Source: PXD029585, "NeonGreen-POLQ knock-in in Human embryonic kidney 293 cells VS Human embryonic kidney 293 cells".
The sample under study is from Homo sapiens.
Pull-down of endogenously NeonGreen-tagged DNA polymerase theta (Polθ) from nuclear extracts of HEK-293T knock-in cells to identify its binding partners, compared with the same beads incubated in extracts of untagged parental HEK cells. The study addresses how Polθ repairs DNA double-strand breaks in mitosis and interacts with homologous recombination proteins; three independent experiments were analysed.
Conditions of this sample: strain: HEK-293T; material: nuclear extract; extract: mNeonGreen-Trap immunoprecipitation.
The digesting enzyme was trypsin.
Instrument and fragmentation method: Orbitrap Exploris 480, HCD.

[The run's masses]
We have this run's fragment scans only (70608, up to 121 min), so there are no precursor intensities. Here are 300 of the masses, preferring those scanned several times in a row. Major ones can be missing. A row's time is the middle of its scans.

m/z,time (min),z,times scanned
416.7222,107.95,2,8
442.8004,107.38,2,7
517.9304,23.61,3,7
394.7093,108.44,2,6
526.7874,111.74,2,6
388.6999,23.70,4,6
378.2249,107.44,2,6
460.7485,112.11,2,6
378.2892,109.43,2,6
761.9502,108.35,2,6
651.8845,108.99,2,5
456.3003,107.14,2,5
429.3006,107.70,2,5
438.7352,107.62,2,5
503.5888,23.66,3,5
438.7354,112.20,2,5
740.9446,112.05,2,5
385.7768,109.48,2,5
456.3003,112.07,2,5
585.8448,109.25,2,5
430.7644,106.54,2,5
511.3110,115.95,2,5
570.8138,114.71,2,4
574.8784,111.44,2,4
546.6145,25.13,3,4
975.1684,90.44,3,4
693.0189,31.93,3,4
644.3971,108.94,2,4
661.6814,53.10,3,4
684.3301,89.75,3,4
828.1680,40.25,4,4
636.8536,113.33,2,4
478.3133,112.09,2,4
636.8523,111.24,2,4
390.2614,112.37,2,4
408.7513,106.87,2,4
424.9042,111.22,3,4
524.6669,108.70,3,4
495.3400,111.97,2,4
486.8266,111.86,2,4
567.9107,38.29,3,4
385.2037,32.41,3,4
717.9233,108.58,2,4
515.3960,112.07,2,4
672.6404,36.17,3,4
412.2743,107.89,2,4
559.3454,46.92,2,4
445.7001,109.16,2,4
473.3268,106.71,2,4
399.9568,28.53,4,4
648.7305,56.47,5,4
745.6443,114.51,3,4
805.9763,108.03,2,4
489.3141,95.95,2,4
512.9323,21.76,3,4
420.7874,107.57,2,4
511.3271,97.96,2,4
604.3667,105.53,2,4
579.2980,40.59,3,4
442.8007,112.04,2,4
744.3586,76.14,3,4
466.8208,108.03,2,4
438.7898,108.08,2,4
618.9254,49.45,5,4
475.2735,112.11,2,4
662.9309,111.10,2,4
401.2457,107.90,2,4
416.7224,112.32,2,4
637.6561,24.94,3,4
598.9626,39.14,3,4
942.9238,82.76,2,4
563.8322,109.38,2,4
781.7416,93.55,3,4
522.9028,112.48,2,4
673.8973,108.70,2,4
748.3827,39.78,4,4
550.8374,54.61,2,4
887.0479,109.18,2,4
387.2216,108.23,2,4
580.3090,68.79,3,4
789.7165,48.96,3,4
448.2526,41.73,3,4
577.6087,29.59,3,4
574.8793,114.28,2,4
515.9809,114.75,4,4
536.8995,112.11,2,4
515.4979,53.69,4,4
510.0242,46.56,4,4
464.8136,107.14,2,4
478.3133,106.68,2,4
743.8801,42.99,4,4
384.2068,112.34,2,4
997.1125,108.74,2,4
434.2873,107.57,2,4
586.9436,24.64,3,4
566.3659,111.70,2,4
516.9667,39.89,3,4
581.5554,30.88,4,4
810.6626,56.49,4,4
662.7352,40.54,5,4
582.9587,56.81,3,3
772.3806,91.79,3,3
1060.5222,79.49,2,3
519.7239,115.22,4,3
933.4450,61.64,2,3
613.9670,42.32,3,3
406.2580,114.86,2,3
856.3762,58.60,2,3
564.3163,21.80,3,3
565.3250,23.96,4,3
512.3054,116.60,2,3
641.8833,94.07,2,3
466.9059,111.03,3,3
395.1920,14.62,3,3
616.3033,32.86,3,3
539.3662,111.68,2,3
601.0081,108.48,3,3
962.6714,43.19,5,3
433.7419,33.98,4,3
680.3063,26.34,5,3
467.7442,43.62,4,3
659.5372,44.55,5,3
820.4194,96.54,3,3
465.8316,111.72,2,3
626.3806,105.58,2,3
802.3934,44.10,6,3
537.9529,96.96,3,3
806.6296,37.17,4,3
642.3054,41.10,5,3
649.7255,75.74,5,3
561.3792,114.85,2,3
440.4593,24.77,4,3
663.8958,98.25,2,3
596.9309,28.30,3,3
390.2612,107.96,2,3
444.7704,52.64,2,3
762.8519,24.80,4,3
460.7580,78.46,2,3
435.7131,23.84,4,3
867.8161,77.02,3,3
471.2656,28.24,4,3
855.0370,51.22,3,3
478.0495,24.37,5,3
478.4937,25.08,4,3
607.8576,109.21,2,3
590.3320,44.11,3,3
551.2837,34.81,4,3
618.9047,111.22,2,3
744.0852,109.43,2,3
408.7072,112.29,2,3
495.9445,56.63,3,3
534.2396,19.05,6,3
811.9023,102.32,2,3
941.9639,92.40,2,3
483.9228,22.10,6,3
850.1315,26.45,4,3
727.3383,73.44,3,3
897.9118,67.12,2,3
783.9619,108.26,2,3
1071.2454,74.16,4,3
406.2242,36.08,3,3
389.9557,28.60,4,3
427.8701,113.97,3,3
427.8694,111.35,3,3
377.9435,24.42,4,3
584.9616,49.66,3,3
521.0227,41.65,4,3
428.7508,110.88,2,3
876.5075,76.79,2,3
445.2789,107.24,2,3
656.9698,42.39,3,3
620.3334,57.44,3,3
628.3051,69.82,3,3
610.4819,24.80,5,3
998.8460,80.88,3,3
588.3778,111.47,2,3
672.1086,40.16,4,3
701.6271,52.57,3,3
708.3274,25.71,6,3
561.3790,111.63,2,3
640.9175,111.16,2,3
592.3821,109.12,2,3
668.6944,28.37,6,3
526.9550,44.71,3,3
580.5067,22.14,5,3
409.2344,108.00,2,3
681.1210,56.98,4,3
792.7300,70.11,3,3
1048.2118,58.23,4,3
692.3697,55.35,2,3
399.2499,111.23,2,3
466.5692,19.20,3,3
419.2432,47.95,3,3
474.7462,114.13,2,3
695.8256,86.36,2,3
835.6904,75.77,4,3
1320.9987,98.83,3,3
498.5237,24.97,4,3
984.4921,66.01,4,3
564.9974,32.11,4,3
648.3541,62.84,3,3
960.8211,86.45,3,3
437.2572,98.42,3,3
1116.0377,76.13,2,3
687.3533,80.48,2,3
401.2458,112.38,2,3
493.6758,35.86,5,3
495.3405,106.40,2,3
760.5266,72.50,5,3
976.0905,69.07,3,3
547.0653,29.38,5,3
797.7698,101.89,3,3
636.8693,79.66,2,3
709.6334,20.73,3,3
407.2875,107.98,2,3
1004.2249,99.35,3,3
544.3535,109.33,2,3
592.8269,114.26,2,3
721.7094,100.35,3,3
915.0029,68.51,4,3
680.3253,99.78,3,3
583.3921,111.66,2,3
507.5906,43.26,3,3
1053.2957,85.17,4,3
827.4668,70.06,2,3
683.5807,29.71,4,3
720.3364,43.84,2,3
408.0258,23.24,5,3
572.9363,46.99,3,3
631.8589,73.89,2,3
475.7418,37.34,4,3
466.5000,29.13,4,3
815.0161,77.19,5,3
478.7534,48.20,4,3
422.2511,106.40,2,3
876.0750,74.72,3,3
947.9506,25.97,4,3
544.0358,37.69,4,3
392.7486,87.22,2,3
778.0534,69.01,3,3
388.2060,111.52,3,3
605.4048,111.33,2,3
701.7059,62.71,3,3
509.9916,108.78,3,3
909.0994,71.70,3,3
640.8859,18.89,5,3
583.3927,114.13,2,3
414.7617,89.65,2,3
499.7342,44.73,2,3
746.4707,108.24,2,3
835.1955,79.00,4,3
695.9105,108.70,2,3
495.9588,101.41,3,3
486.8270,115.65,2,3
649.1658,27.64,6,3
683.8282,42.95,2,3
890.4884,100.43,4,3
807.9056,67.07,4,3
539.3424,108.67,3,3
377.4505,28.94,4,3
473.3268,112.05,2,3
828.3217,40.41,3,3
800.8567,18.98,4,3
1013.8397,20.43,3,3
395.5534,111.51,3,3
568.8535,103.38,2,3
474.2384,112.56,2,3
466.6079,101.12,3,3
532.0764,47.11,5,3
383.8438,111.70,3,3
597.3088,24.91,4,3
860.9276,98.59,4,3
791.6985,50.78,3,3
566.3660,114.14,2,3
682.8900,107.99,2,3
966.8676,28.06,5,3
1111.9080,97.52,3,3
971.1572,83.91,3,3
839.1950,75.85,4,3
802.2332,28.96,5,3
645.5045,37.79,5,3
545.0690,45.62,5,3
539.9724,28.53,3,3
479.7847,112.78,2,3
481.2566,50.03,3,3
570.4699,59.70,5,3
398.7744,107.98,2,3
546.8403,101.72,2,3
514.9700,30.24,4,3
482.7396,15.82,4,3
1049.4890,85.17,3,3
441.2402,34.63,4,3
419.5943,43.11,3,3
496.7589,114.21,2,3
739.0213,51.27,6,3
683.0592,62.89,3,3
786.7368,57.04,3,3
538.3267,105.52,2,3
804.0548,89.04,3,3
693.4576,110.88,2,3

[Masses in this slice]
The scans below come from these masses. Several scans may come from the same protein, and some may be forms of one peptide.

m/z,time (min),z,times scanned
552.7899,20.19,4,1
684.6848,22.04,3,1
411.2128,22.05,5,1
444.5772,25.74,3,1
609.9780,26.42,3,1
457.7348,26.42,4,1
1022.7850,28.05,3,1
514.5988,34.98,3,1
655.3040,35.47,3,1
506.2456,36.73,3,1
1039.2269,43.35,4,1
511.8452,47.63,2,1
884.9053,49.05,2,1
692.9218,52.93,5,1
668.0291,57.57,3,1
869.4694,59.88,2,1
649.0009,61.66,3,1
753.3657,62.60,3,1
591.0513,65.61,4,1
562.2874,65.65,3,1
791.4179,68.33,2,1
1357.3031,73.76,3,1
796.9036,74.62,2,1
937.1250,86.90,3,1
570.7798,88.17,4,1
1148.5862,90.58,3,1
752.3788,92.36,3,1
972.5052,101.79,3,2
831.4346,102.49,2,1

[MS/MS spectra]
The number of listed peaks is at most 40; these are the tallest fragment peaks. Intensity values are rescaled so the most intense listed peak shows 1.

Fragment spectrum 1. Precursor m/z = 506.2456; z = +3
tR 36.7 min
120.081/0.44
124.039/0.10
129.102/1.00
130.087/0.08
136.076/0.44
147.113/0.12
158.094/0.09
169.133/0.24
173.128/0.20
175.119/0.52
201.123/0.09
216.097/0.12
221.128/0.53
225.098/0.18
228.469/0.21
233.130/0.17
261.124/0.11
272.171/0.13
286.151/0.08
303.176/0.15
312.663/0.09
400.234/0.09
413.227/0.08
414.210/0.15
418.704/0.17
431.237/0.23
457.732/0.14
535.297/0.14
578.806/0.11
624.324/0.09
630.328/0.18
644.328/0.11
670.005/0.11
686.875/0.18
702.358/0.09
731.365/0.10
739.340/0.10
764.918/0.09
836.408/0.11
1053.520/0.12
Annotated peaks: 147.113 (y(1)) | 1053.520 (y(9)) | 129.102 (y(1)-H2O) | 130.087 (y(1)-NH3) | 221.128 (a(2)) | 120.081 (F immonium)
Best hit: TFSQSCSLLEHHK (60%)
Protein: Zinc finger protein with KRAB and SCAN domains 4 (ZKSCAN4, Q969J2), if the peptide is right

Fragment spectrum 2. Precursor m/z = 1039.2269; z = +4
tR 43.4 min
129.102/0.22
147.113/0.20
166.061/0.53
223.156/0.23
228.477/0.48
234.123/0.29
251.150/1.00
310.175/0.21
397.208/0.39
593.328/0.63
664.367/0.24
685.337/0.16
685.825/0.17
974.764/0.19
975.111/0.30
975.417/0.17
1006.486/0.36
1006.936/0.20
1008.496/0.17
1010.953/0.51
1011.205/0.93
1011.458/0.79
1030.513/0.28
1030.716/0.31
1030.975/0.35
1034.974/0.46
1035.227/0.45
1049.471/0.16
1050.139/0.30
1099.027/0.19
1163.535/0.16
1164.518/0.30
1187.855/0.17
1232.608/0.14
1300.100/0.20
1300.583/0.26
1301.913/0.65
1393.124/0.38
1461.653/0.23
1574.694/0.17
Annotated peaks: 147.113 (y(1)) | 310.175 (y(2)) | 397.208 (y(3)) | 593.328 (y(5)) | 664.367 (y(6)) | 1008.496 (y(9)) | 1099.027 (y(19)++) | 1163.535 (y(20)++) | 1300.100 (y(22)++) | 1393.124 (y(24)++) | 1461.653 (y(25)++) | 974.764 (y(25)+++) | 1574.694 (y(27)++) | 1050.139 (y(27)+++) | 1301.913 (y(34)+++) | 1010.953 (y(35)++++) | 251.150 (b(2)) | 1232.608 (b(11)) | 685.337 (b(12)++) | 1049.471 (b(27)+++) | 1187.855 (b(31)+++) | 129.102 (y(1)-H2O) | 223.156 (a(2)) | 1034.974 (precursor-NH3++++) | 1011.205 (y(35)++++ isotope) | 1011.458 (y(35)++++ 2nd isotope) | 1035.227 (precursor-NH3++++ isotope)
Best hit: IHGDKNVQNPEHGESWESQGRTESQWENTEAPVSYK (90%)
Protein: Zinc finger protein with KRAB and SCAN domains 4 (ZKSCAN4, Q969J2)

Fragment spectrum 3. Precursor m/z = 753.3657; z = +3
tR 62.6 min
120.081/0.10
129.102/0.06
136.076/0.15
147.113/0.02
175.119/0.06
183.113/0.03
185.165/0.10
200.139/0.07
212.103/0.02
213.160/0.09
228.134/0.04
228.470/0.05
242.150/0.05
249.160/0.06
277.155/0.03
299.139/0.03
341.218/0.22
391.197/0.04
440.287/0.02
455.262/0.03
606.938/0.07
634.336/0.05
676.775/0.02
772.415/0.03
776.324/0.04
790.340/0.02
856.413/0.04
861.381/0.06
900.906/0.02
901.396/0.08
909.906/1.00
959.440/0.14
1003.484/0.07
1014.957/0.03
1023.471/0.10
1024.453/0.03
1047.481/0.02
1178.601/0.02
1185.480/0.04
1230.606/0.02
Annotated peaks: 175.119 (y(1)) | 676.775 (y(13)++) | 776.324 (y(15)++) | 861.381 (y(17)++) | 909.906 (y(18)++) | 959.440 (y(19)++) | 1023.471 (y(20)++) | 213.160 (b(2)) | 341.218 (b(3)) | 440.287 (b(4)) | 900.906 (y(18)-H2O++) | 901.396 (y(18)-NH3++) | 1014.957 (y(20)-NH3++) | 185.165 (a(2)) | 200.139 (QV-CO internal) | 228.134 (QV internal) | 242.150 (LQ internal)
Best hit: VLQVPGLAQGGCCRED[Dehydrated]AM[Oxidation]VASR (15%) / VLQVPGLAQGGCCREDAM[Oxidation]VAS[Dehydrated]R (10%) / VLQVPGLAQGGCCRE[Dehydrated]DAM[Oxidation]VASR (10%)
These differ only in where the modification sits.
Protein: Zinc finger protein with KRAB and SCAN domains 4 (ZKSCAN4, Q969J2), if the peptide is right

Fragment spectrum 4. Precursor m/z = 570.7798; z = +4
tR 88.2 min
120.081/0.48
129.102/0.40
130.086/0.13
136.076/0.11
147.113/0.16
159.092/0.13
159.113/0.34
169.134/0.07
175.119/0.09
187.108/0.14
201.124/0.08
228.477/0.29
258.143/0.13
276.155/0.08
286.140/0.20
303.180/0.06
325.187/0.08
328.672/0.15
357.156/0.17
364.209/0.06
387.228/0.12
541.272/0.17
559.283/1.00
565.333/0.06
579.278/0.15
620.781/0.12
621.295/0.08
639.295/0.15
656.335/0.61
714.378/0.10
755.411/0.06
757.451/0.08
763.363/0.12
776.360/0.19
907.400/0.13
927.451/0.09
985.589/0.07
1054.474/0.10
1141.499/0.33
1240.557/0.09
Annotated peaks: 147.113 (y(1)) | 276.155 (y(2)) | 639.295 (y(5)) | 776.360 (y(6)) | 907.400 (y(7)) | 1054.474 (y(8)) | 1141.499 (y(9)) | 1240.557 (y(10)) | 620.781 (y(10)++) | 763.363 (y(13)++) | 559.283 (b(5)) | 656.335 (b(6)) | 328.672 (b(6)++) | 755.411 (b(7)) | 927.451 (b(9)) | 129.102 (y(1)-H2O) | 130.086 (y(1)-NH3) | 258.143 (y(2)-H2O) | 621.295 (y(5)-H2O) | 541.272 (b(5)-H2O) | 159.113 (VS-CO internal) | 187.108 (VS internal) | 201.124 (VT internal) | 286.140 (GDI internal) | 120.081 (F immonium)
Best hit: SRVTDPVGDIVSFMHSFEEK (99%)
Protein: FAS-associated factor 2 (FAF2, Q96CS3)

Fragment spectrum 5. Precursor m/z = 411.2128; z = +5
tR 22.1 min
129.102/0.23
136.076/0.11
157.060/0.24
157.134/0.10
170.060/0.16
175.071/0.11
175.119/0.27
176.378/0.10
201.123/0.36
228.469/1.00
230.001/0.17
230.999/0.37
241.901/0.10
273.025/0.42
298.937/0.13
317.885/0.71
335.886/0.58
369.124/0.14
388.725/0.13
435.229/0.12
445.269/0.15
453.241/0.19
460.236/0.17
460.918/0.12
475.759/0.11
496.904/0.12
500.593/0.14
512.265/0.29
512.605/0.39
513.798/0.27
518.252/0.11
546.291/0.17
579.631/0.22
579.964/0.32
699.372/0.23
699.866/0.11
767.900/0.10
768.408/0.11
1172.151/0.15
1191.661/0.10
Annotated peaks: 175.119 (y(1)) | 435.229 (y(3)) | 388.725 (y(6)++) | 445.269 (y(7)++) | 513.798 (y(8)++) | 699.372 (y(11)++) | 767.900 (y(12)++) | 512.265 (y(12)+++) | 579.631 (y(14)+++) | 518.252 (b(5)) | 175.071 (a(2)) | 453.241 (LTTH internal) | 136.076 (Y immonium) | 579.964 (y(14)+++ isotope) | 768.408 (y(12)++ isotope)
Best hit: SDLTTHQQDHLGKRPYR (99%)
Protein: Zinc finger protein 691 (ZNF691, Q5VV52)

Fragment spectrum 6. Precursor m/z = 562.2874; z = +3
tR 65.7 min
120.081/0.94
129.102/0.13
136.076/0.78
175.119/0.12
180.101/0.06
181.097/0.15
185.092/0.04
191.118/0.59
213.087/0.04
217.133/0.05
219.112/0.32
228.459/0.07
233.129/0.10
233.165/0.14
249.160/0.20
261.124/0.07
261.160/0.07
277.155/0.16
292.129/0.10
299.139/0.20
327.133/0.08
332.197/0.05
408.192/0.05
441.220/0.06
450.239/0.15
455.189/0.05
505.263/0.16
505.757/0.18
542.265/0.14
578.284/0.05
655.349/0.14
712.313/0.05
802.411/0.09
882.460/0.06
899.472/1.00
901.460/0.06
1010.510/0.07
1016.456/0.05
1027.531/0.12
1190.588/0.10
Annotated peaks: 175.119 (y(1)) | 441.220 (y(3)) | 542.265 (y(4)) | 655.349 (y(5)) | 899.472 (y(7)) | 450.239 (y(7)++) | 1027.531 (y(8)) | 1190.588 (y(9)) | 219.112 (b(2)) | 332.197 (b(3)) | 1010.510 (y(8)-NH3) | 505.263 (y(8)-H2O++) | 505.757 (y(8)-NH3++) | 191.118 (a(2)) | 233.165 (FI-CO internal) | 249.160 (IY-CO internal) | 261.160 (FI internal) | 277.155 (IY internal) | 292.129 (YQ internal) | 299.139 (YY-CO internal) | 327.133 (YY internal) | 455.189 (YYQ internal) | 120.081 (F immonium) | 136.076 (Y immonium)
Best hit: AFIYYQPFLTHER (99%)
Protein: Zinc finger protein 490 (ZNF490, Q9ULM2)

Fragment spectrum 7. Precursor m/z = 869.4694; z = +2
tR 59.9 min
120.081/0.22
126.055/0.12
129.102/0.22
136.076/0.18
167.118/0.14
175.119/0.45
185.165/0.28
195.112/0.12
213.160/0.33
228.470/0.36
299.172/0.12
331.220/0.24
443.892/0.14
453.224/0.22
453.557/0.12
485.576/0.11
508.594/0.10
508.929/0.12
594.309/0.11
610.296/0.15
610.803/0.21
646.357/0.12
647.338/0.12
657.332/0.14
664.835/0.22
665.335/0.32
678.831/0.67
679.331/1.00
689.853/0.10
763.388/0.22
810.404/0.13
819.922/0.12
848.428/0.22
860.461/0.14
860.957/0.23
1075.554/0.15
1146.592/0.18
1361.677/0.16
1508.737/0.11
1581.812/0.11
Annotated peaks: 175.119 (y(1)) | 331.220 (y(2)) | 689.853 (y(11)++) | 763.388 (y(12)++) | 213.160 (b(2)) | 646.357 (b(6)) | 848.428 (y(6)-NH3) | 1075.554 (y(8)-NH3) | 1146.592 (y(9)-NH3) | 1361.677 (y(11)-NH3) | 1508.737 (y(12)-NH3) | 185.165 (a(2)) | 860.461 (precursor-H2O++) | 860.957 (precursor-NH3++) | 299.172 (AQV internal) | 120.081 (F immonium) | 136.076 (Y immonium)
Best hit: VLFSQAQVYELERR (90%)
Protein: Homeobox protein Nkx-2.5 (NKX2-5, P52952) (or a close relative)

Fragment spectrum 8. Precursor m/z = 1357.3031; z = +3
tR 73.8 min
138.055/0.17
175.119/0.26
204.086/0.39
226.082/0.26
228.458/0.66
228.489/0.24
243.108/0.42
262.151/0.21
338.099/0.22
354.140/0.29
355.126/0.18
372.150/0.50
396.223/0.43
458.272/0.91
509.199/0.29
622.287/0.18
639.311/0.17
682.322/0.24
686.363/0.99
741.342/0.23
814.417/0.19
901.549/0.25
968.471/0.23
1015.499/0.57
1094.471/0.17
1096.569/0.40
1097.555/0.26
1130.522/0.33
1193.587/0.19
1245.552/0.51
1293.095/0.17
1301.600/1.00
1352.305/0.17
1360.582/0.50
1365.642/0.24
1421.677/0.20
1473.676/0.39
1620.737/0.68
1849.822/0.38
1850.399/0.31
Annotated peaks: 175.119 (y(1)) | 262.151 (y(2)) | 458.272 (y(4)) | 686.363 (y(6)) | 814.417 (y(7)) | 1015.499 (y(9)) | 1130.522 (y(10)) | 1245.552 (y(11)) | 1360.582 (y(12)) | 1473.676 (y(13)) | 1620.737 (y(14)) | 1301.600 (y(23)++) | 1365.642 (y(24)++) | 243.108 (b(2)) | 372.150 (b(3)) | 639.311 (b(6)) | 1293.095 (y(23)-NH3++) | 226.082 (b(2)-NH3) | 354.140 (b(3)-H2O) | 355.126 (b(3)-NH3) | 509.199 (b(5)-NH3) | 622.287 (b(6)-NH3) | 1094.471 (b(10)-H2O) | 396.223 (PGLQ internal) | 682.322 (PPLQMD internal)
Best hit: QNEPGLQTEDVQKPPLQMDNSVFLDDDSNQPMPVSR at M+1 (90%)
Protein: UPF0688 protein C1orf174 (C1orf174, Q8IYL3)

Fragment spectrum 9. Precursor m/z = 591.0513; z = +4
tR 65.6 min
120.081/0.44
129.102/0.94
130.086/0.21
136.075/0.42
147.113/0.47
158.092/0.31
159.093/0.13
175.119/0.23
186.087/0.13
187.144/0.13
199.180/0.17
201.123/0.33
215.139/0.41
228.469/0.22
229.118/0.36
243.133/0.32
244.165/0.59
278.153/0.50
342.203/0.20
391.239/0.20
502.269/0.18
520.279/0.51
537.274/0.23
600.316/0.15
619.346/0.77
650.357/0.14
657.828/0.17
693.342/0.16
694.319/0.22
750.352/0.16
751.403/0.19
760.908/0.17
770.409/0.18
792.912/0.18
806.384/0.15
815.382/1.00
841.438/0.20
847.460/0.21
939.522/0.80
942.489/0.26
Annotated peaks: 147.113 (y(1)) | 278.153 (y(2)) | 391.239 (y(3)) | 520.279 (y(4)) | 619.346 (y(5)) | 847.460 (y(7)) | 243.133 (b(2)) | 770.409 (b(6)) | 841.438 (b(7)) | 942.489 (b(8)) | 600.316 (b(10)++) | 657.828 (b(11)++) | 693.342 (b(12)++) | 815.382 (b(14)++) | 129.102 (y(1)-H2O) | 130.086 (y(1)-NH3) | 502.269 (y(4)-H2O) | 806.384 (b(14)-H2O++) | 215.139 (a(2)) | 201.123 (DI-CO internal) | 229.118 (DI internal) | 342.203 (IVE internal)
Best hit: LELREEATKEDAEDIVEIMK (99%)
Protein: DNA helicase MCM8 (MCM8, Q9UJA3)

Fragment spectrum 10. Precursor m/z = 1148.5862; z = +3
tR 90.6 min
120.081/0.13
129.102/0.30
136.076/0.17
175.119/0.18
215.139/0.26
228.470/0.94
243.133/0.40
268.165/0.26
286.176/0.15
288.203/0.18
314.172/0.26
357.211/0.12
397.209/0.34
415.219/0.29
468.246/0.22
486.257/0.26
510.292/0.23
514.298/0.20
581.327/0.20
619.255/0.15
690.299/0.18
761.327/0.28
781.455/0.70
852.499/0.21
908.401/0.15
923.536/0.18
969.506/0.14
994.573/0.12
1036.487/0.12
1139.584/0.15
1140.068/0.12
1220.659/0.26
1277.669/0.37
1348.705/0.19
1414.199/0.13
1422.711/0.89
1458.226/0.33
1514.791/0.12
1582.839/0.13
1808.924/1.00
Annotated peaks: 175.119 (y(1)) | 288.203 (y(2)) | 514.298 (y(4)) | 781.455 (y(7)) | 852.499 (y(8)) | 923.536 (y(9)) | 994.573 (y(10)) | 1220.659 (y(12)) | 1277.669 (y(13)) | 1348.705 (y(14)) | 1582.839 (y(16)) | 1808.924 (y(18)) | 1422.711 (y(28)++) | 1458.226 (y(29)++) | 1514.791 (y(30)++) | 243.133 (b(2)) | 314.172 (b(3)) | 415.219 (b(4)) | 1414.199 (y(28)-NH3++) | 397.209 (b(4)-H2O) | 510.292 (b(5)-H2O) | 581.327 (b(6)-H2O) | 215.139 (a(2)) | 286.176 (a(3)) | 268.165 (PGL internal) | 357.211 (ATLA internal) | 619.255 (PSSCML internal) | 120.081 (F immonium) | 136.076 (Y immonium)
Best hit: LEATLAPSSCMLAAFKPEAYAGPEAAAPGLPELR at M+1 (99%)
Protein: Homeobox protein Nkx-2.5 (NKX2-5, P52952)

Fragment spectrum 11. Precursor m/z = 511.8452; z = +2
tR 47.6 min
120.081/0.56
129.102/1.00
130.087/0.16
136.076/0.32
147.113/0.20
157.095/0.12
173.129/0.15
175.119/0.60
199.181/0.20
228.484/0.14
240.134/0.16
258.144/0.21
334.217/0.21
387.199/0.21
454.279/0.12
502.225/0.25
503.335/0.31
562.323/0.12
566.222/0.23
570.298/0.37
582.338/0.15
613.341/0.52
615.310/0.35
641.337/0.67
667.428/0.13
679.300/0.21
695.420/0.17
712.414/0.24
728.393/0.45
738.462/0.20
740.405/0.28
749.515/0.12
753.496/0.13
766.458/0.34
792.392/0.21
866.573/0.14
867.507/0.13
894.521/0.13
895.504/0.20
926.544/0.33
Annotated peaks: 175.119 (y(1)) | 753.496 (y(7)) | 866.573 (y(8)) | 749.515 (b(7)) | 503.335 (precursor-NH3++)
Best hit: RIAVPVLVR (90%)
Protein: Homeobox protein Nkx-2.5 (NKX2-5, P52952)
Likely also present: ARDINAVLIDM[Oxidation]ER (3+), giving 566.222 (y(4)) | 570.298 (b(5)) | 641.337 (b(6)) | 740.405 (b(7)) | 792.392 (y(6))

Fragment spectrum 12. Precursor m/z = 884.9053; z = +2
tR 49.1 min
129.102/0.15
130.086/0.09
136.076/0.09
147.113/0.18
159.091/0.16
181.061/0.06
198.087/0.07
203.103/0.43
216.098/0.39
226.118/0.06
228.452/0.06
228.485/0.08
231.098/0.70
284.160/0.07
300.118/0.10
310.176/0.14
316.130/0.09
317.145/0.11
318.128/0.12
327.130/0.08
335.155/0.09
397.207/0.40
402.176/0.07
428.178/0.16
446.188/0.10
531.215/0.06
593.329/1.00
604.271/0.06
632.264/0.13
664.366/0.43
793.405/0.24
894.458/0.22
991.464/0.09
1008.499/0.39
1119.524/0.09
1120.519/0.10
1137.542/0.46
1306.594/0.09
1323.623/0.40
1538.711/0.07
Against scan 2, this peptide measures about 2385.08 Da lighter. Shared peaks include that scan's y(1), y(2), y(3), y(5), y(6) and y(9).
Annotated peaks: 147.113 (y(1)) | 310.176 (y(2)) | 397.207 (y(3)) | 593.329 (y(5)) | 664.366 (y(6)) | 793.405 (y(7)) | 894.458 (y(8)) | 1008.499 (y(9)) | 1137.542 (y(10)) | 1323.623 (y(11)) | 1538.711 (y(13)) | 231.098 (b(2)) | 318.128 (b(3)) | 446.188 (b(4)) | 632.264 (b(5)) | 129.102 (y(1)-H2O) | 130.086 (y(1)-NH3) | 991.464 (y(9)-NH3) | 1119.524 (y(10)-H2O) | 1120.519 (y(10)-NH3) | 1306.594 (y(11)-NH3) | 300.118 (b(3)-H2O) | 428.178 (b(4)-H2O) | 203.103 (a(2)) | 604.271 (a(5)) | 198.087 (SQ-H2O internal) | 216.098 (SQ internal) | 284.160 (PVS internal) | 316.130 (WE internal) | 402.176 (SQW internal) | 136.076 (Y immonium) | 159.091 (W immonium)
Best hit: TESQWENTEAPVSYK (99%)
Protein: Zinc finger protein with KRAB and SCAN domains 4 (ZKSCAN4, Q969J2)

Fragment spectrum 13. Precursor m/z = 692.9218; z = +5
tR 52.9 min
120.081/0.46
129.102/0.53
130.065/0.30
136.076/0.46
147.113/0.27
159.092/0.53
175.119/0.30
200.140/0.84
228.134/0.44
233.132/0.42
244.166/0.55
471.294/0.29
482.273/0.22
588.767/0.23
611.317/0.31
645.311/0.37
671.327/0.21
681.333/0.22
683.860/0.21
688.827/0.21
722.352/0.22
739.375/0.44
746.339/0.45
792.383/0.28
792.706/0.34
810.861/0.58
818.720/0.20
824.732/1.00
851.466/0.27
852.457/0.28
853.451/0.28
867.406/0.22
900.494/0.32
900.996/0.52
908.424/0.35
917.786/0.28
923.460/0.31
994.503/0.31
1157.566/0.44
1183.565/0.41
Annotated peaks: 147.113 (y(1)) | 244.166 (y(2)) | 482.273 (y(4)) | 611.317 (y(5)) | 739.375 (y(6)) | 852.457 (y(7)) | 1183.565 (y(10)) | 792.383 (y(21)+++) | 824.732 (y(22)+++) | 129.102 (y(1)-H2O) | 722.352 (y(6)-NH3) | 159.092 (W immonium)
Best hit: VDDSEGSWIPPGEKEHGQESLSDELQETHPK (90%)
Protein: Zinc finger protein 691 (ZNF691, Q5VV52)

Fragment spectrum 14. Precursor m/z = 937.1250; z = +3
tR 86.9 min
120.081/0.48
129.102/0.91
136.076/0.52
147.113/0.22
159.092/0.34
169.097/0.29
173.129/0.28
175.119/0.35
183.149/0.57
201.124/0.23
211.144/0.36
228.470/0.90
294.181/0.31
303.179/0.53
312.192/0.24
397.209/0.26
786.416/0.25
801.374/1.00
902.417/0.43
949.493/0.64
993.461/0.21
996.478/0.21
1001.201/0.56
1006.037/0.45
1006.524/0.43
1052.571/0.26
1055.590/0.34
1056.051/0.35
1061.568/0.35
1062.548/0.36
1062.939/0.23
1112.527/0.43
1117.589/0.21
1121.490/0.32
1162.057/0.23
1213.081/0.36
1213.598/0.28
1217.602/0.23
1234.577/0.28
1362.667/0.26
Annotated peaks: 175.119 (y(1)) | 303.179 (y(2)) | 1121.490 (y(9)) | 1234.577 (y(10)) | 1362.667 (y(11)) | 996.478 (y(16)++) | 1112.527 (y(18)++) | 1162.057 (y(19)++) | 159.092 (W immonium)
Best hit: SSPLTVTMDWQSIKIQELMSDDQR at M+1 (90%)
Protein: DNA helicase MCM8 (MCM8, Q9UJA3)

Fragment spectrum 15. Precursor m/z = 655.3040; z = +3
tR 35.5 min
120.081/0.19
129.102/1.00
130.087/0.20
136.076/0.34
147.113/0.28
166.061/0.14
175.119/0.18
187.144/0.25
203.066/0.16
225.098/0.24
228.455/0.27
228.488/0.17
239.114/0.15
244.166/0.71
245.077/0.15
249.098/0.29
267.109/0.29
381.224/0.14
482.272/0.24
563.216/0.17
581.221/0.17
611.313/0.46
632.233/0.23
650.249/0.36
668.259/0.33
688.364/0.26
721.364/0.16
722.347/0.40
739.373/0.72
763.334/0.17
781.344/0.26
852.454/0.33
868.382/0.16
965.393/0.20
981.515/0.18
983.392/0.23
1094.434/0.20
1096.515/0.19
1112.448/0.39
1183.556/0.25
Compared with scan 13, this peptide measures about 1496.68 Da lighter. Shared peaks include scan 13's y(1), y(2), y(4), y(5), y(6), y(7) and y(10).
Annotated peaks: 147.113 (y(1)) | 244.166 (y(2)) | 381.224 (y(3)) | 482.272 (y(4)) | 611.313 (y(5)) | 739.373 (y(6)) | 852.454 (y(7)) | 1096.515 (y(9)) | 1183.556 (y(10)) | 267.109 (b(2)) | 668.259 (b(6)) | 781.344 (b(7)) | 868.382 (b(8)) | 983.392 (b(9)) | 1112.448 (b(10)) | 129.102 (y(1)-H2O) | 130.087 (y(1)-NH3) | 721.364 (y(6)-H2O) | 722.347 (y(6)-NH3) | 249.098 (b(2)-H2O) | 563.216 (b(5)-H2O) | 650.249 (b(6)-H2O) | 763.334 (b(7)-H2O) | 965.393 (b(9)-H2O) | 1094.434 (b(10)-H2O) | 239.114 (a(2)) | 203.066 (SD internal) | 245.077 (DE internal)
Best hit: EHGQESLSDELQETHPK (99%)
Protein: Zinc finger protein 691 (ZNF691, Q5VV52)

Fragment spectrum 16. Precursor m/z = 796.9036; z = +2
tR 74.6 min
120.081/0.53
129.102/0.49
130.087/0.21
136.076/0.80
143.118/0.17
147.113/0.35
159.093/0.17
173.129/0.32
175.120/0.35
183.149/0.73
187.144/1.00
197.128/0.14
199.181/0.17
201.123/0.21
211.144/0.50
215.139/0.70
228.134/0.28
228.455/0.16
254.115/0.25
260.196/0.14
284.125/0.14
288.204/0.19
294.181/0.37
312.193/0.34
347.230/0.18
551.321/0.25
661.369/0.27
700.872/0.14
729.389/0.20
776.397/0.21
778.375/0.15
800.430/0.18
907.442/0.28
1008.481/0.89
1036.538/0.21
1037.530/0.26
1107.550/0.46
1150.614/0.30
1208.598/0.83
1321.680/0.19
Annotated peaks: 147.113 (y(1)) | 260.196 (y(2)) | 347.230 (y(3)) | 661.369 (y(5)) | 776.397 (y(6)) | 907.442 (y(7)) | 1008.481 (y(8)) | 1107.550 (y(9)) | 1208.598 (y(10)) | 1321.680 (y(11)) | 129.102 (y(1)-H2O) | 130.087 (y(1)-NH3) | 700.872 (y(12)-H2O++) | 254.115 (b(3)-H2O) | 294.181 (PLT-H2O internal) | 312.193 (PLT internal) | 159.093 (W immonium)
Best hit: SSPLTVTMDWQSIK (99%)
Protein: DNA helicase MCM8 (MCM8, Q9UJA3)

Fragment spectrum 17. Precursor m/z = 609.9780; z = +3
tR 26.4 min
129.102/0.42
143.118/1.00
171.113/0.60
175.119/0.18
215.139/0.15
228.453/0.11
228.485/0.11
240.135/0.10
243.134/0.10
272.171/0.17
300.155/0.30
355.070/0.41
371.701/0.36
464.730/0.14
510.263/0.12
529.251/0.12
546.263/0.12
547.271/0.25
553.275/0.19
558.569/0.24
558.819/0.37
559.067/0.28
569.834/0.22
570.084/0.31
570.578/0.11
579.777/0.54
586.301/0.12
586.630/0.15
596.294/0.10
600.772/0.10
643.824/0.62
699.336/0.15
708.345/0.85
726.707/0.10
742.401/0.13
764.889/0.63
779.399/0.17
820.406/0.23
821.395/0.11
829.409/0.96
Annotated peaks: 175.119 (y(1)) | 272.171 (y(2)) | 742.401 (y(6)) | 371.701 (y(6)++) | 464.730 (y(8)++) | 529.251 (y(9)++) | 579.777 (y(10)++) | 643.824 (y(11)++) | 708.345 (y(12)++) | 764.889 (y(13)++) | 510.263 (y(13)+++) | 829.409 (y(14)++) | 553.275 (y(14)+++) | 586.301 (y(15)+++) | 171.113 (b(2)) | 300.155 (b(3)) | 699.336 (y(12)-H2O++) | 820.406 (y(14)-H2O++) | 143.118 (a(2)) | 215.139 (EL-CO internal) | 243.134 (EL internal) | 586.630 (y(15)+++ isotope)
Best hit: AVELEKTEADNAERPR (99%)
Protein: Homeobox protein Nkx-2.5 (NKX2-5, P52952)

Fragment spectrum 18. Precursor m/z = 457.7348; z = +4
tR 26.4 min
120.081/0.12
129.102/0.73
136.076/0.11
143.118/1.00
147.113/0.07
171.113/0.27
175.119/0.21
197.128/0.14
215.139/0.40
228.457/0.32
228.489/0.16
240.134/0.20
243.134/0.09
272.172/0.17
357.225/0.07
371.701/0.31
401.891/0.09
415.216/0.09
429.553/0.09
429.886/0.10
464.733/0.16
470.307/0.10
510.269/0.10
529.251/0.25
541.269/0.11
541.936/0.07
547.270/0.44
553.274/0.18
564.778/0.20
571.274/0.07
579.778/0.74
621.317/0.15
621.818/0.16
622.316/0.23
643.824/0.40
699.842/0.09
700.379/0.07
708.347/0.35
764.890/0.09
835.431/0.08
The same neutral mass as scan 17, in a different charge state and at about the same time. The peaks in common include that scan's y(6)++, y(8)++, y(9)++, y(10)++, y(11)++, y(12)++, y(13)++ and y(14)+++.
Annotated peaks: 175.119 (y(1)) | 272.172 (y(2)) | 371.701 (y(6)++) | 464.733 (y(8)++) | 529.251 (y(9)++) | 579.778 (y(10)++) | 643.824 (y(11)++) | 429.553 (y(11)+++) | 708.347 (y(12)++) | 764.890 (y(13)++) | 553.274 (y(14)+++) | 171.113 (b(2)) | 143.118 (a(2)) | 215.139 (EL-CO internal) | 243.134 (EL internal) | 429.886 (y(11)+++ isotope)
Best hit: AVELEKTEADNAERPR (99%)
Protein: Homeobox protein Nkx-2.5 (NKX2-5, P52952)

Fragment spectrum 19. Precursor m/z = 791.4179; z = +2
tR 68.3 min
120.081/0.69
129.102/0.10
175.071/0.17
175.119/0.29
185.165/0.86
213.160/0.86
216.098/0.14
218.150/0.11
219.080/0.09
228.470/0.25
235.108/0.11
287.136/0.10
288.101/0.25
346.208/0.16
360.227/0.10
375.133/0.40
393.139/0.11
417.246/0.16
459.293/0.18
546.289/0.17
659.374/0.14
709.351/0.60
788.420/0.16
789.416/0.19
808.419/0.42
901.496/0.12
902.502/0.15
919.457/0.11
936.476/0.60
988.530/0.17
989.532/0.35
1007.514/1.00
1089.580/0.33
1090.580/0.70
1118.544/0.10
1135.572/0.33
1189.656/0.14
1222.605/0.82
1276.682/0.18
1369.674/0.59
Annotated peaks: 175.119 (y(1)) | 417.246 (y(3)) | 546.289 (y(4)) | 709.351 (y(5)) | 808.419 (y(6)) | 936.476 (y(7)) | 1007.514 (y(8)) | 1135.572 (y(9)) | 1222.605 (y(10)) | 1369.674 (y(11)) | 213.160 (b(2)) | 360.227 (b(3)) | 287.136 (y(2)-NH3) | 919.457 (y(7)-NH3) | 1118.544 (y(9)-NH3) | 185.165 (a(2)) | 216.098 (SQ internal) | 235.108 (FS internal) | 120.081 (F immonium)
Best hit: VLFSQAQVYELER (99%)
Protein: Homeobox protein Nkx-2.5 (NKX2-5, P52952) (or a close relative)
Likely also present: SSMSVTSLEAELQAK (2+), giving 175.071 (b(2)) | 218.150 (y(2)) | 346.208 (y(3)) | 459.293 (y(4)) | 659.374 (y(6)) | 788.420 (y(7)) | 901.496 (y(8)) | 988.530 (y(9)) | 1089.580 (y(10))

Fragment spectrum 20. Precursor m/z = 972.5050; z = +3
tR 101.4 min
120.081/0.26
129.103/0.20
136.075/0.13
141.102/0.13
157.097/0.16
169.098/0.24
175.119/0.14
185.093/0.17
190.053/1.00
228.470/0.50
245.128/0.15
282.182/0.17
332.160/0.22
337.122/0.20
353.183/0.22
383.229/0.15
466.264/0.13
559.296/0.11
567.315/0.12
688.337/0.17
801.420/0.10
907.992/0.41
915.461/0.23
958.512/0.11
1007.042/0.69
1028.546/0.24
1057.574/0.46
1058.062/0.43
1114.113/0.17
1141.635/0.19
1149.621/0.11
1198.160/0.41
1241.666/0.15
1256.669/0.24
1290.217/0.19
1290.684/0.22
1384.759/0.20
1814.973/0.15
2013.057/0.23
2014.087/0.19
Annotated peaks: 175.119 (y(1)) | 559.296 (y(4)) | 688.337 (y(5)) | 801.420 (y(6)) | 915.461 (y(7)) | 1028.546 (y(8)) | 1141.635 (y(9)) | 1256.669 (y(10)) | 1384.759 (y(11)) | 1814.973 (y(15)) | 907.992 (y(15)++) | 958.512 (y(16)++) | 2013.057 (y(17)) | 1007.042 (y(17)++) | 1057.574 (y(18)++) | 1114.113 (y(19)++) | 1149.621 (y(20)++) | 1198.160 (y(21)++) | 1241.666 (y(22)++) | 1290.217 (y(23)++) | 190.053 (b(1)) | 337.122 (b(2)) | 1058.062 (b(19)++) | 141.102 (PA-CO internal) | 157.097 (PS-CO internal) | 169.098 (PA internal) | 185.093 (PS internal) | 245.128 (FP internal) | 282.182 (PAL internal) | 332.160 (FPS internal) | 353.183 (PSPA internal) | 383.229 (PALT internal) | 466.264 (PSPAL internal) | 567.315 (PSPALT internal) | 120.081 (F immonium)
Best hit: [Acetyl]-M[Oxidation]FPSPALTPTPFSVKDILNLEQQQR (99%)
Protein: Homeobox protein Nkx-2.5 (NKX2-5, P52952)

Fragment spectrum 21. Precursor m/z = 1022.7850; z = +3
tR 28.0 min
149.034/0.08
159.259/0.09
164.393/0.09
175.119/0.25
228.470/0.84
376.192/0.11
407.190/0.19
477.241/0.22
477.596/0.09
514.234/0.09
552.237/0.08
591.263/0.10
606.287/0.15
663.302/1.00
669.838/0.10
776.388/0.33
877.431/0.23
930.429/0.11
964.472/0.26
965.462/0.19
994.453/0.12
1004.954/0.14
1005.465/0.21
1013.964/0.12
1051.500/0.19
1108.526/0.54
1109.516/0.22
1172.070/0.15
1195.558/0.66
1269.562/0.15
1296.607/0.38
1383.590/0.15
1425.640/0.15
Annotated peaks: 175.119 (y(1)) | 376.192 (y(3)) | 477.241 (y(4)) | 606.287 (y(5)) | 663.302 (y(6)) | 776.388 (y(7)) | 877.431 (y(8)) | 964.472 (y(9)) | 1051.500 (y(10)) | 1108.526 (y(11)) | 1195.558 (y(12)) | 1296.607 (y(13)) | 1425.640 (y(14)) | 407.190 (b(3)) | 994.453 (b(9)) | 1269.562 (b(12)) | 1383.590 (b(13))
Best hit: KDYPSNTTSSTSNSGNETSGSSTIGETSNR (99%)
Protein: Isoform 2 of Probable RNA-binding protein 23 (RBM23, Q86U06-2) (or a close relative)

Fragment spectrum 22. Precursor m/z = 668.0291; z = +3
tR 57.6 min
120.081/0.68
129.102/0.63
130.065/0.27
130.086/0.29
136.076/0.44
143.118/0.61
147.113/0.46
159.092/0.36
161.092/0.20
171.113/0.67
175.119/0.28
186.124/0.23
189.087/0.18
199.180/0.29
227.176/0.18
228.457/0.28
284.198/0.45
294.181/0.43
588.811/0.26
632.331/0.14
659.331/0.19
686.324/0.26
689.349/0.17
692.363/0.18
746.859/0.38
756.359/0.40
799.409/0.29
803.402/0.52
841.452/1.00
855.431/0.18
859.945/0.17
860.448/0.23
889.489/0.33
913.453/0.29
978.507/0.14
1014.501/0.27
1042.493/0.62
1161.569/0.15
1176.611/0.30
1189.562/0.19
Annotated peaks: 175.119 (y(1)) | 841.452 (y(7)) | 978.507 (y(8)) | 1176.611 (y(10)) | 588.811 (y(10)++) | 632.331 (y(11)++) | 689.349 (y(12)++) | 746.859 (y(13)++) | 803.402 (y(14)++) | 859.945 (y(15)++) | 171.113 (b(2)) | 284.198 (b(3)) | 799.409 (b(15)-H2O++) | 143.118 (a(2)) | 860.448 (y(15)++ isotope)
Best hit: AVLLLDNSPTHPNENVLR (99%)
Protein: Jerky protein homolog-like (JRKL, Q9Y4A0)

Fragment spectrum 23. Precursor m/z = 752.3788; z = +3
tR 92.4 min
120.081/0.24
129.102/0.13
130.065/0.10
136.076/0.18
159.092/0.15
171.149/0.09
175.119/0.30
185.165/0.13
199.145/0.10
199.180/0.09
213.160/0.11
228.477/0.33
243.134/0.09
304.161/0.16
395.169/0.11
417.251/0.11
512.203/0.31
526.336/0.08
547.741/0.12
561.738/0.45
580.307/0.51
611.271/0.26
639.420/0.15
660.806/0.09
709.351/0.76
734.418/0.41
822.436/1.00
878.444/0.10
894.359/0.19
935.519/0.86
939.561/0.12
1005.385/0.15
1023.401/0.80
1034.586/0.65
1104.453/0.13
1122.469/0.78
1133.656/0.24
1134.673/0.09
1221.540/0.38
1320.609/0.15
Annotated peaks: 175.119 (y(1)) | 304.161 (y(2)) | 580.307 (y(4)) | 709.351 (y(5)) | 822.436 (y(6)) | 935.519 (y(7)) | 1034.586 (y(8)) | 1133.656 (y(9)) | 395.169 (b(3)) | 894.359 (b(8)) | 1023.401 (b(9)) | 512.203 (b(9)++) | 1122.469 (b(10)) | 561.738 (b(10)++) | 1221.540 (b(11)) | 611.271 (b(11)++) | 1320.609 (b(12)) | 660.806 (b(12)++) | 1005.385 (b(9)-H2O) | 1104.453 (b(10)-H2O) | 171.149 (VV-CO internal) | 185.165 (VL-CO internal) | 199.145 (VV internal) | 213.160 (VL internal) | 243.134 (LE internal) | 136.076 (Y immonium)
Best hit: EQHPESGEEVVVLLEYLER (99%)
Protein: Zinc finger protein with KRAB and SCAN domains 4 (ZKSCAN4, Q969J2) (or a close relative)

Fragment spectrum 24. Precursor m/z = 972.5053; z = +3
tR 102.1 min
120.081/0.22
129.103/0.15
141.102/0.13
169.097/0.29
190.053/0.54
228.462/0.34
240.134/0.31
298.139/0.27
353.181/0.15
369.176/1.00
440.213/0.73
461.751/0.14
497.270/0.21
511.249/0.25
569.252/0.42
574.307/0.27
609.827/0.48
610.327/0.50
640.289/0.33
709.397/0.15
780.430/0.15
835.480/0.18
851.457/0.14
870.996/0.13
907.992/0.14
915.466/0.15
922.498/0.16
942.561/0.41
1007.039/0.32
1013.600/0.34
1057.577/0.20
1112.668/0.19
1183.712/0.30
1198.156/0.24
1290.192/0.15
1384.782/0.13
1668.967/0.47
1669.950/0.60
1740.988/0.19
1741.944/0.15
The same precursor as scan 20. The peaks in common include scan 20's b(1), y(7), y(15)++, y(17)++, y(18)++, y(21)++ and y(23)++.
Annotated peaks: 915.466 (y(7)) | 907.992 (y(15)++) | 1007.039 (y(17)++) | 1057.577 (y(18)++) | 1198.156 (y(21)++) | 1290.192 (y(23)++) | 190.053 (b(1)) | 120.081 (F immonium)
Best hit: [Acetyl]-M[Oxidation]FPSPALTPTPFSVKDILNLEQQQR (90%)
Protein: Homeobox protein Nkx-2.5 (NKX2-5, P52952)

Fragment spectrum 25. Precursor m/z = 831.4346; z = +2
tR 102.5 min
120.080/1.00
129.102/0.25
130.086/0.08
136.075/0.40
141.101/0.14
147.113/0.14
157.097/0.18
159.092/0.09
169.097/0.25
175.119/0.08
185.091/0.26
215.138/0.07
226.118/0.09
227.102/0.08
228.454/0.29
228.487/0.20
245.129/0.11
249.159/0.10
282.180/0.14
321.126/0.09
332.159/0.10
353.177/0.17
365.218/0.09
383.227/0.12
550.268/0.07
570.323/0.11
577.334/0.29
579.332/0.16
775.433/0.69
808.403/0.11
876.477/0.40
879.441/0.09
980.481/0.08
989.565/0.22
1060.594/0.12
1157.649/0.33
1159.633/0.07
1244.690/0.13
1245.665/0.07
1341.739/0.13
Annotated peaks: 147.113 (y(1)) | 577.334 (y(5)) | 775.433 (y(7)) | 876.477 (y(8)) | 989.565 (y(9)) | 1060.594 (y(10)) | 1157.649 (y(11)) | 579.332 (y(11)++) | 1244.690 (y(12)) | 1341.739 (y(13)) | 321.126 (b(2)) | 129.102 (y(1)-H2O) | 130.086 (y(1)-NH3) | 570.323 (y(11)-H2O++) | 141.101 (PA-CO internal) | 157.097 (PS-CO internal) | 169.097 (PA internal) | 185.091 (PS internal) | 215.138 (LT internal) | 245.129 (FP internal) | 282.180 (PAL internal) | 332.159 (FPS internal) | 383.227 (PALT internal) | 120.080 (F immonium)
Best hit: [Acetyl]-MFPSPALTPTPFSVK (99%)
Protein: Homeobox protein Nkx-2.5 (NKX2-5, P52952)

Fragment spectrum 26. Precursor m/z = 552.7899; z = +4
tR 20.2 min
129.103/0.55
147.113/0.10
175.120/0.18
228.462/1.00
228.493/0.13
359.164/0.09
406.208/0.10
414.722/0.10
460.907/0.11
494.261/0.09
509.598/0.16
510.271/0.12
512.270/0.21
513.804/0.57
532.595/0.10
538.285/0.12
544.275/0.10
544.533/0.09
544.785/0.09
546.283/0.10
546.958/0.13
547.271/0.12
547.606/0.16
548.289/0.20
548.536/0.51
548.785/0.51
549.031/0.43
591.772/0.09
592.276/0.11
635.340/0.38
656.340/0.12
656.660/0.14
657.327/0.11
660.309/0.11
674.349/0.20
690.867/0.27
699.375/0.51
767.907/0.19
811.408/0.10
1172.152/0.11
Against scan 5, this peptide measures about 156.10 Da heavier. Shared peaks include that scan's y(1), y(8)++, y(11)++, y(12)++ and y(12)+++. Moved by the same mass: that scan's b(5) to 674.349 (b(6) here).
Annotated peaks: 175.120 (y(1)) | 513.804 (y(8)++) | 635.340 (y(10)++) | 699.375 (y(11)++) | 767.907 (y(12)++) | 512.270 (y(12)+++) | 359.164 (b(3)) | 674.349 (b(6)) | 811.408 (b(7)) | 406.208 (b(7)++) | 660.309 (b(11)++) | 690.867 (y(11)-NH3++) | 656.340 (b(6)-H2O) | 657.327 (b(6)-NH3) | 548.289 (precursor-H2O++++) | 548.536 (precursor-NH3++++) | 548.785 (precursor-NH3++++ isotope) | 549.031 (precursor-NH3++++ 2nd isotope)
Best hit: RSDLTTHQQDHLGKRPYR (90%)
Protein: Zinc finger protein 691 (ZNF691, Q5VV52)

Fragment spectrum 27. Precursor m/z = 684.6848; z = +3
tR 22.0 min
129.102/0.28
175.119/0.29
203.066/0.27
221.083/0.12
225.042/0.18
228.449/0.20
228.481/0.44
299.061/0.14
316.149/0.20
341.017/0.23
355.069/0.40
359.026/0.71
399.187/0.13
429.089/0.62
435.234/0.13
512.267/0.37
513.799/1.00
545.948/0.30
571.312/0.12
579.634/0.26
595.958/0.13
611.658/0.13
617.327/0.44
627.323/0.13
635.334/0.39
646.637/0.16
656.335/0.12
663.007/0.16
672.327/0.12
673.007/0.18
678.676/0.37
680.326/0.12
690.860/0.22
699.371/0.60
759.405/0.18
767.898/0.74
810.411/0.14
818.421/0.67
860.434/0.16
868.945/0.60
The same neutral mass as scan 5, at another charge and at about the same time. Recurring here: scan 5's y(1), y(3), y(8)++, y(11)++, y(12)++ and y(14)+++.
Annotated peaks: 175.119 (y(1)) | 435.234 (y(3)) | 513.799 (y(8)++) | 571.312 (y(9)++) | 635.334 (y(10)++) | 699.371 (y(11)++) | 767.898 (y(12)++) | 818.421 (y(13)++) | 868.945 (y(14)++) | 579.634 (y(14)+++) | 617.327 (y(15)+++) | 203.066 (b(2)) | 316.149 (b(3)) | 690.860 (y(11)-NH3++) | 860.434 (y(14)-NH3++) | 399.187 (b(4)-H2O) | 678.676 (precursor-H2O+++)
Best hit: SDLTTHQQDHLGKRPYR (99%)
Protein: Zinc finger protein 691 (ZNF691, Q5VV52)

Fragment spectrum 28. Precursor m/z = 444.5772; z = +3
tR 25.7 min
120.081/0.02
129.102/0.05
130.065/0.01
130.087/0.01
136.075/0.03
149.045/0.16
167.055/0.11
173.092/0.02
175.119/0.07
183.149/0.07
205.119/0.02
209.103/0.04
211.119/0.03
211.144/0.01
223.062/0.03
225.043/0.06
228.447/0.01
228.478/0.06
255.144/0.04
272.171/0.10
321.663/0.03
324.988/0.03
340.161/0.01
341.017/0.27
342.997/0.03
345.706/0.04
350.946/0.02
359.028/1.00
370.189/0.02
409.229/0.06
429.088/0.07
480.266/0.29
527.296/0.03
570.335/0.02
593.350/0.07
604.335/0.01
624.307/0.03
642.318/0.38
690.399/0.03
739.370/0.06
Annotated peaks: 175.119 (y(1)) | 272.171 (y(2)) | 409.229 (y(3)) | 205.119 (y(3)++) | 480.266 (y(4)) | 593.350 (y(5)) | 690.399 (y(6)) | 345.706 (y(6)++) | 527.296 (b(5)) | 642.318 (b(6)) | 321.663 (b(6)++) | 739.370 (b(7)) | 370.189 (b(7)++) | 255.144 (y(2)-NH3) | 211.119 (b(2)-NH3) | 340.161 (b(3)-NH3) | 624.307 (b(6)-H2O)
Best hit: ARELGDPIAHPR (99%)
Protein: Zinc finger protein 691 (ZNF691, Q5VV52)

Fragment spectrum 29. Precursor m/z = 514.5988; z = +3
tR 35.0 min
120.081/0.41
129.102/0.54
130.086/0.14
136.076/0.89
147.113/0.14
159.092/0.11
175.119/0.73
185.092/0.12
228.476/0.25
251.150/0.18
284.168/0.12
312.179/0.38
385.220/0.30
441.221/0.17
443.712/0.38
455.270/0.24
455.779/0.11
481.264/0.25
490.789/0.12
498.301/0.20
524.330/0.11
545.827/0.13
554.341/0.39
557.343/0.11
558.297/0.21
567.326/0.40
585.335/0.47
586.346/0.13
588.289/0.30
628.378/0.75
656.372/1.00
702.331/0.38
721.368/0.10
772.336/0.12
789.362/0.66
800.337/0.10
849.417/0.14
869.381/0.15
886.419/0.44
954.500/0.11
Annotated peaks: 175.119 (y(1)) | 312.179 (y(2)) | 441.221 (y(3)) | 588.289 (y(4)) | 702.331 (y(5)) | 789.362 (y(6)) | 886.419 (y(7)) | 443.712 (y(7)++) | 385.220 (b(3)) | 498.301 (b(4)) | 585.335 (b(5)) | 656.372 (b(6)) | 954.500 (b(9)) | 772.336 (y(6)-NH3) | 120.081 (b(2)-NH3++) | 567.326 (b(5)-H2O) | 284.168 (b(5)-H2O++) | 557.343 (a(5)) | 628.378 (a(6)) | 185.092 (PS internal)
Best hit: RVEISAPSNFEHR (99%)
Protein: Serine/threonine-protein kinase PAK 4 (PAK4, O96013)

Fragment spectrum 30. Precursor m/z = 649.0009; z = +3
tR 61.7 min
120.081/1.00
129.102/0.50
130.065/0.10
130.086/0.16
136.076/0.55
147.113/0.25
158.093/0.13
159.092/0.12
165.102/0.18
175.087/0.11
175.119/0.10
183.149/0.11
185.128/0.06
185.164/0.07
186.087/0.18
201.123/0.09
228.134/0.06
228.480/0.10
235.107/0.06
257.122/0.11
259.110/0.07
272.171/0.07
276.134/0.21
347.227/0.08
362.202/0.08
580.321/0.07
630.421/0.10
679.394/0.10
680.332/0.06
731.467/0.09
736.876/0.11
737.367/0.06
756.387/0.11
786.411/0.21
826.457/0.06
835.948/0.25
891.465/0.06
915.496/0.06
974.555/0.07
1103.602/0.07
Annotated peaks: 147.113 (y(1)) | 347.227 (y(3)) | 630.421 (y(6)) | 731.467 (y(7)) | 974.555 (y(9)) | 1103.602 (y(10)) | 186.087 (b(2)) | 257.122 (b(3)) | 129.102 (y(1)-H2O) | 130.086 (y(1)-NH3) | 835.948 (y(16)-H2O++) | 158.093 (a(2))
Best hit: NAALDAQSAEDQTGLLTVK (90%)
Protein: Zinc finger protein with KRAB and SCAN domains 4 (ZKSCAN4, Q969J2)

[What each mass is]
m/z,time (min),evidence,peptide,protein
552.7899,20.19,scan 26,RSDLTTHQQDHLGKRPYR,ZNF691
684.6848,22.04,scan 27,SDLTTHQQDHLGKRPYR,ZNF691
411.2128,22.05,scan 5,SDLTTHQQDHLGKRPYR,ZNF691
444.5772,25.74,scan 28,ARELGDPIAHPR,ZNF691
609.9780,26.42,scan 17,AVELEKTEADNAERPR,NKX2-5
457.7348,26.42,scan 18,AVELEKTEADNAERPR,NKX2-5
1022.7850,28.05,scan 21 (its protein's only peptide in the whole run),KDYPSNTTSSTSNSGNETSGSSTIGETSNR,RBM23 (or a close relative) (rests on one peptide)
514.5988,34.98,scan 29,RVEISAPSNFEHR,PAK4
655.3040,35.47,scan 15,EHGQESLSDELQETHPK,ZNF691
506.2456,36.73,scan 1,TFSQSCSLLEHHK (uncertain),"ZKSCAN4, if the peptide is right"
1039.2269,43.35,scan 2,IHGDKNVQNPEHGESWESQGRTESQWENTEAPVSYK,ZKSCAN4
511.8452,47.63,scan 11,RIAVPVLVR,NKX2-5
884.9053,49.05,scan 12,TESQWENTEAPVSYK,ZKSCAN4
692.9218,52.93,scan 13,VDDSEGSWIPPGEKEHGQESLSDELQETHPK,ZNF691
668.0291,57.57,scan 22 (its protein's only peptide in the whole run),AVLLLDNSPTHPNENVLR,JRKL (rests on one peptide)
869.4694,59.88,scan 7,VLFSQAQVYELERR,NKX2-5 (or a close relative)
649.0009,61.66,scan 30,NAALDAQSAEDQTGLLTVK,ZKSCAN4
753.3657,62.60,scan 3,VLQVPGLAQGGCCRED[Dehydrated]AM[Oxidation]VASR (only a guess),"ZKSCAN4, if the peptide is right"
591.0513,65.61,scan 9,LELREEATKEDAEDIVEIMK,MCM8
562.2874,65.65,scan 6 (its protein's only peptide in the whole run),AFIYYQPFLTHER,ZNF490 (rests on one peptide)
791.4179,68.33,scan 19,VLFSQAQVYELER,NKX2-5 (or a close relative)
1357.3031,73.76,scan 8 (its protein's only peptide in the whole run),QNEPGLQTEDVQKPPLQMDNSVFLDDDSNQPMPVSR at M+1,C1orf174 (rests on one peptide)
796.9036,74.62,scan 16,SSPLTVTMDWQSIK,MCM8
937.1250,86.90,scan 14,SSPLTVTMDWQSIKIQELMSDDQR at M+1,MCM8
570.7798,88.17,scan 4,SRVTDPVGDIVSFMHSFEEK,FAF2
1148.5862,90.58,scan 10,LEATLAPSSCMLAAFKPEAYAGPEAAAPGLPELR at M+1,NKX2-5
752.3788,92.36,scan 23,EQHPESGEEVVVLLEYLER,ZKSCAN4 (or a close relative)
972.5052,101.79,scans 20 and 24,[Acetyl]-M[Oxidation]FPSPALTPTPFSVKDILNLEQQQR,NKX2-5
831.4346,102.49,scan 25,[Acetyl]-MFPSPALTPTPFSVK,NKX2-5

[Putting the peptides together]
- Scans 2, 12, 23 and 30: 4 peptides of Zinc finger protein with KRAB and SCAN domains 4 (ZKSCAN4, Q969J2). These scans cover residues 8-26, 115-133 and 453-488 of its 545 residues. 1 of the peptides could also come from a close relative. Scans 1 and 3 may belong here too.
- Scans 5, 13, 15, 26, 27 and 28: 5 peptides of Zinc finger protein 691 (ZNF691, Q5VV52). These scans cover residues 56-86, 96-107 and 183-200 of its 315 residues.
- Scans 7, 10, 11, 17, 18, 19, 20, 24 and 25: 7 peptides of Homeobox protein Nkx-2.5 (NKX2-5, P52952). These scans cover residues 1-25, 37-70, 119-134, 143-156 and 217-225 of its 324 residues. 2 of the peptides could also come from a close relative.
- Scans 9, 14 and 16: 3 peptides of DNA helicase MCM8 (MCM8, Q9UJA3). These scans cover residues 279-302 and 726-745 of its 840 residues.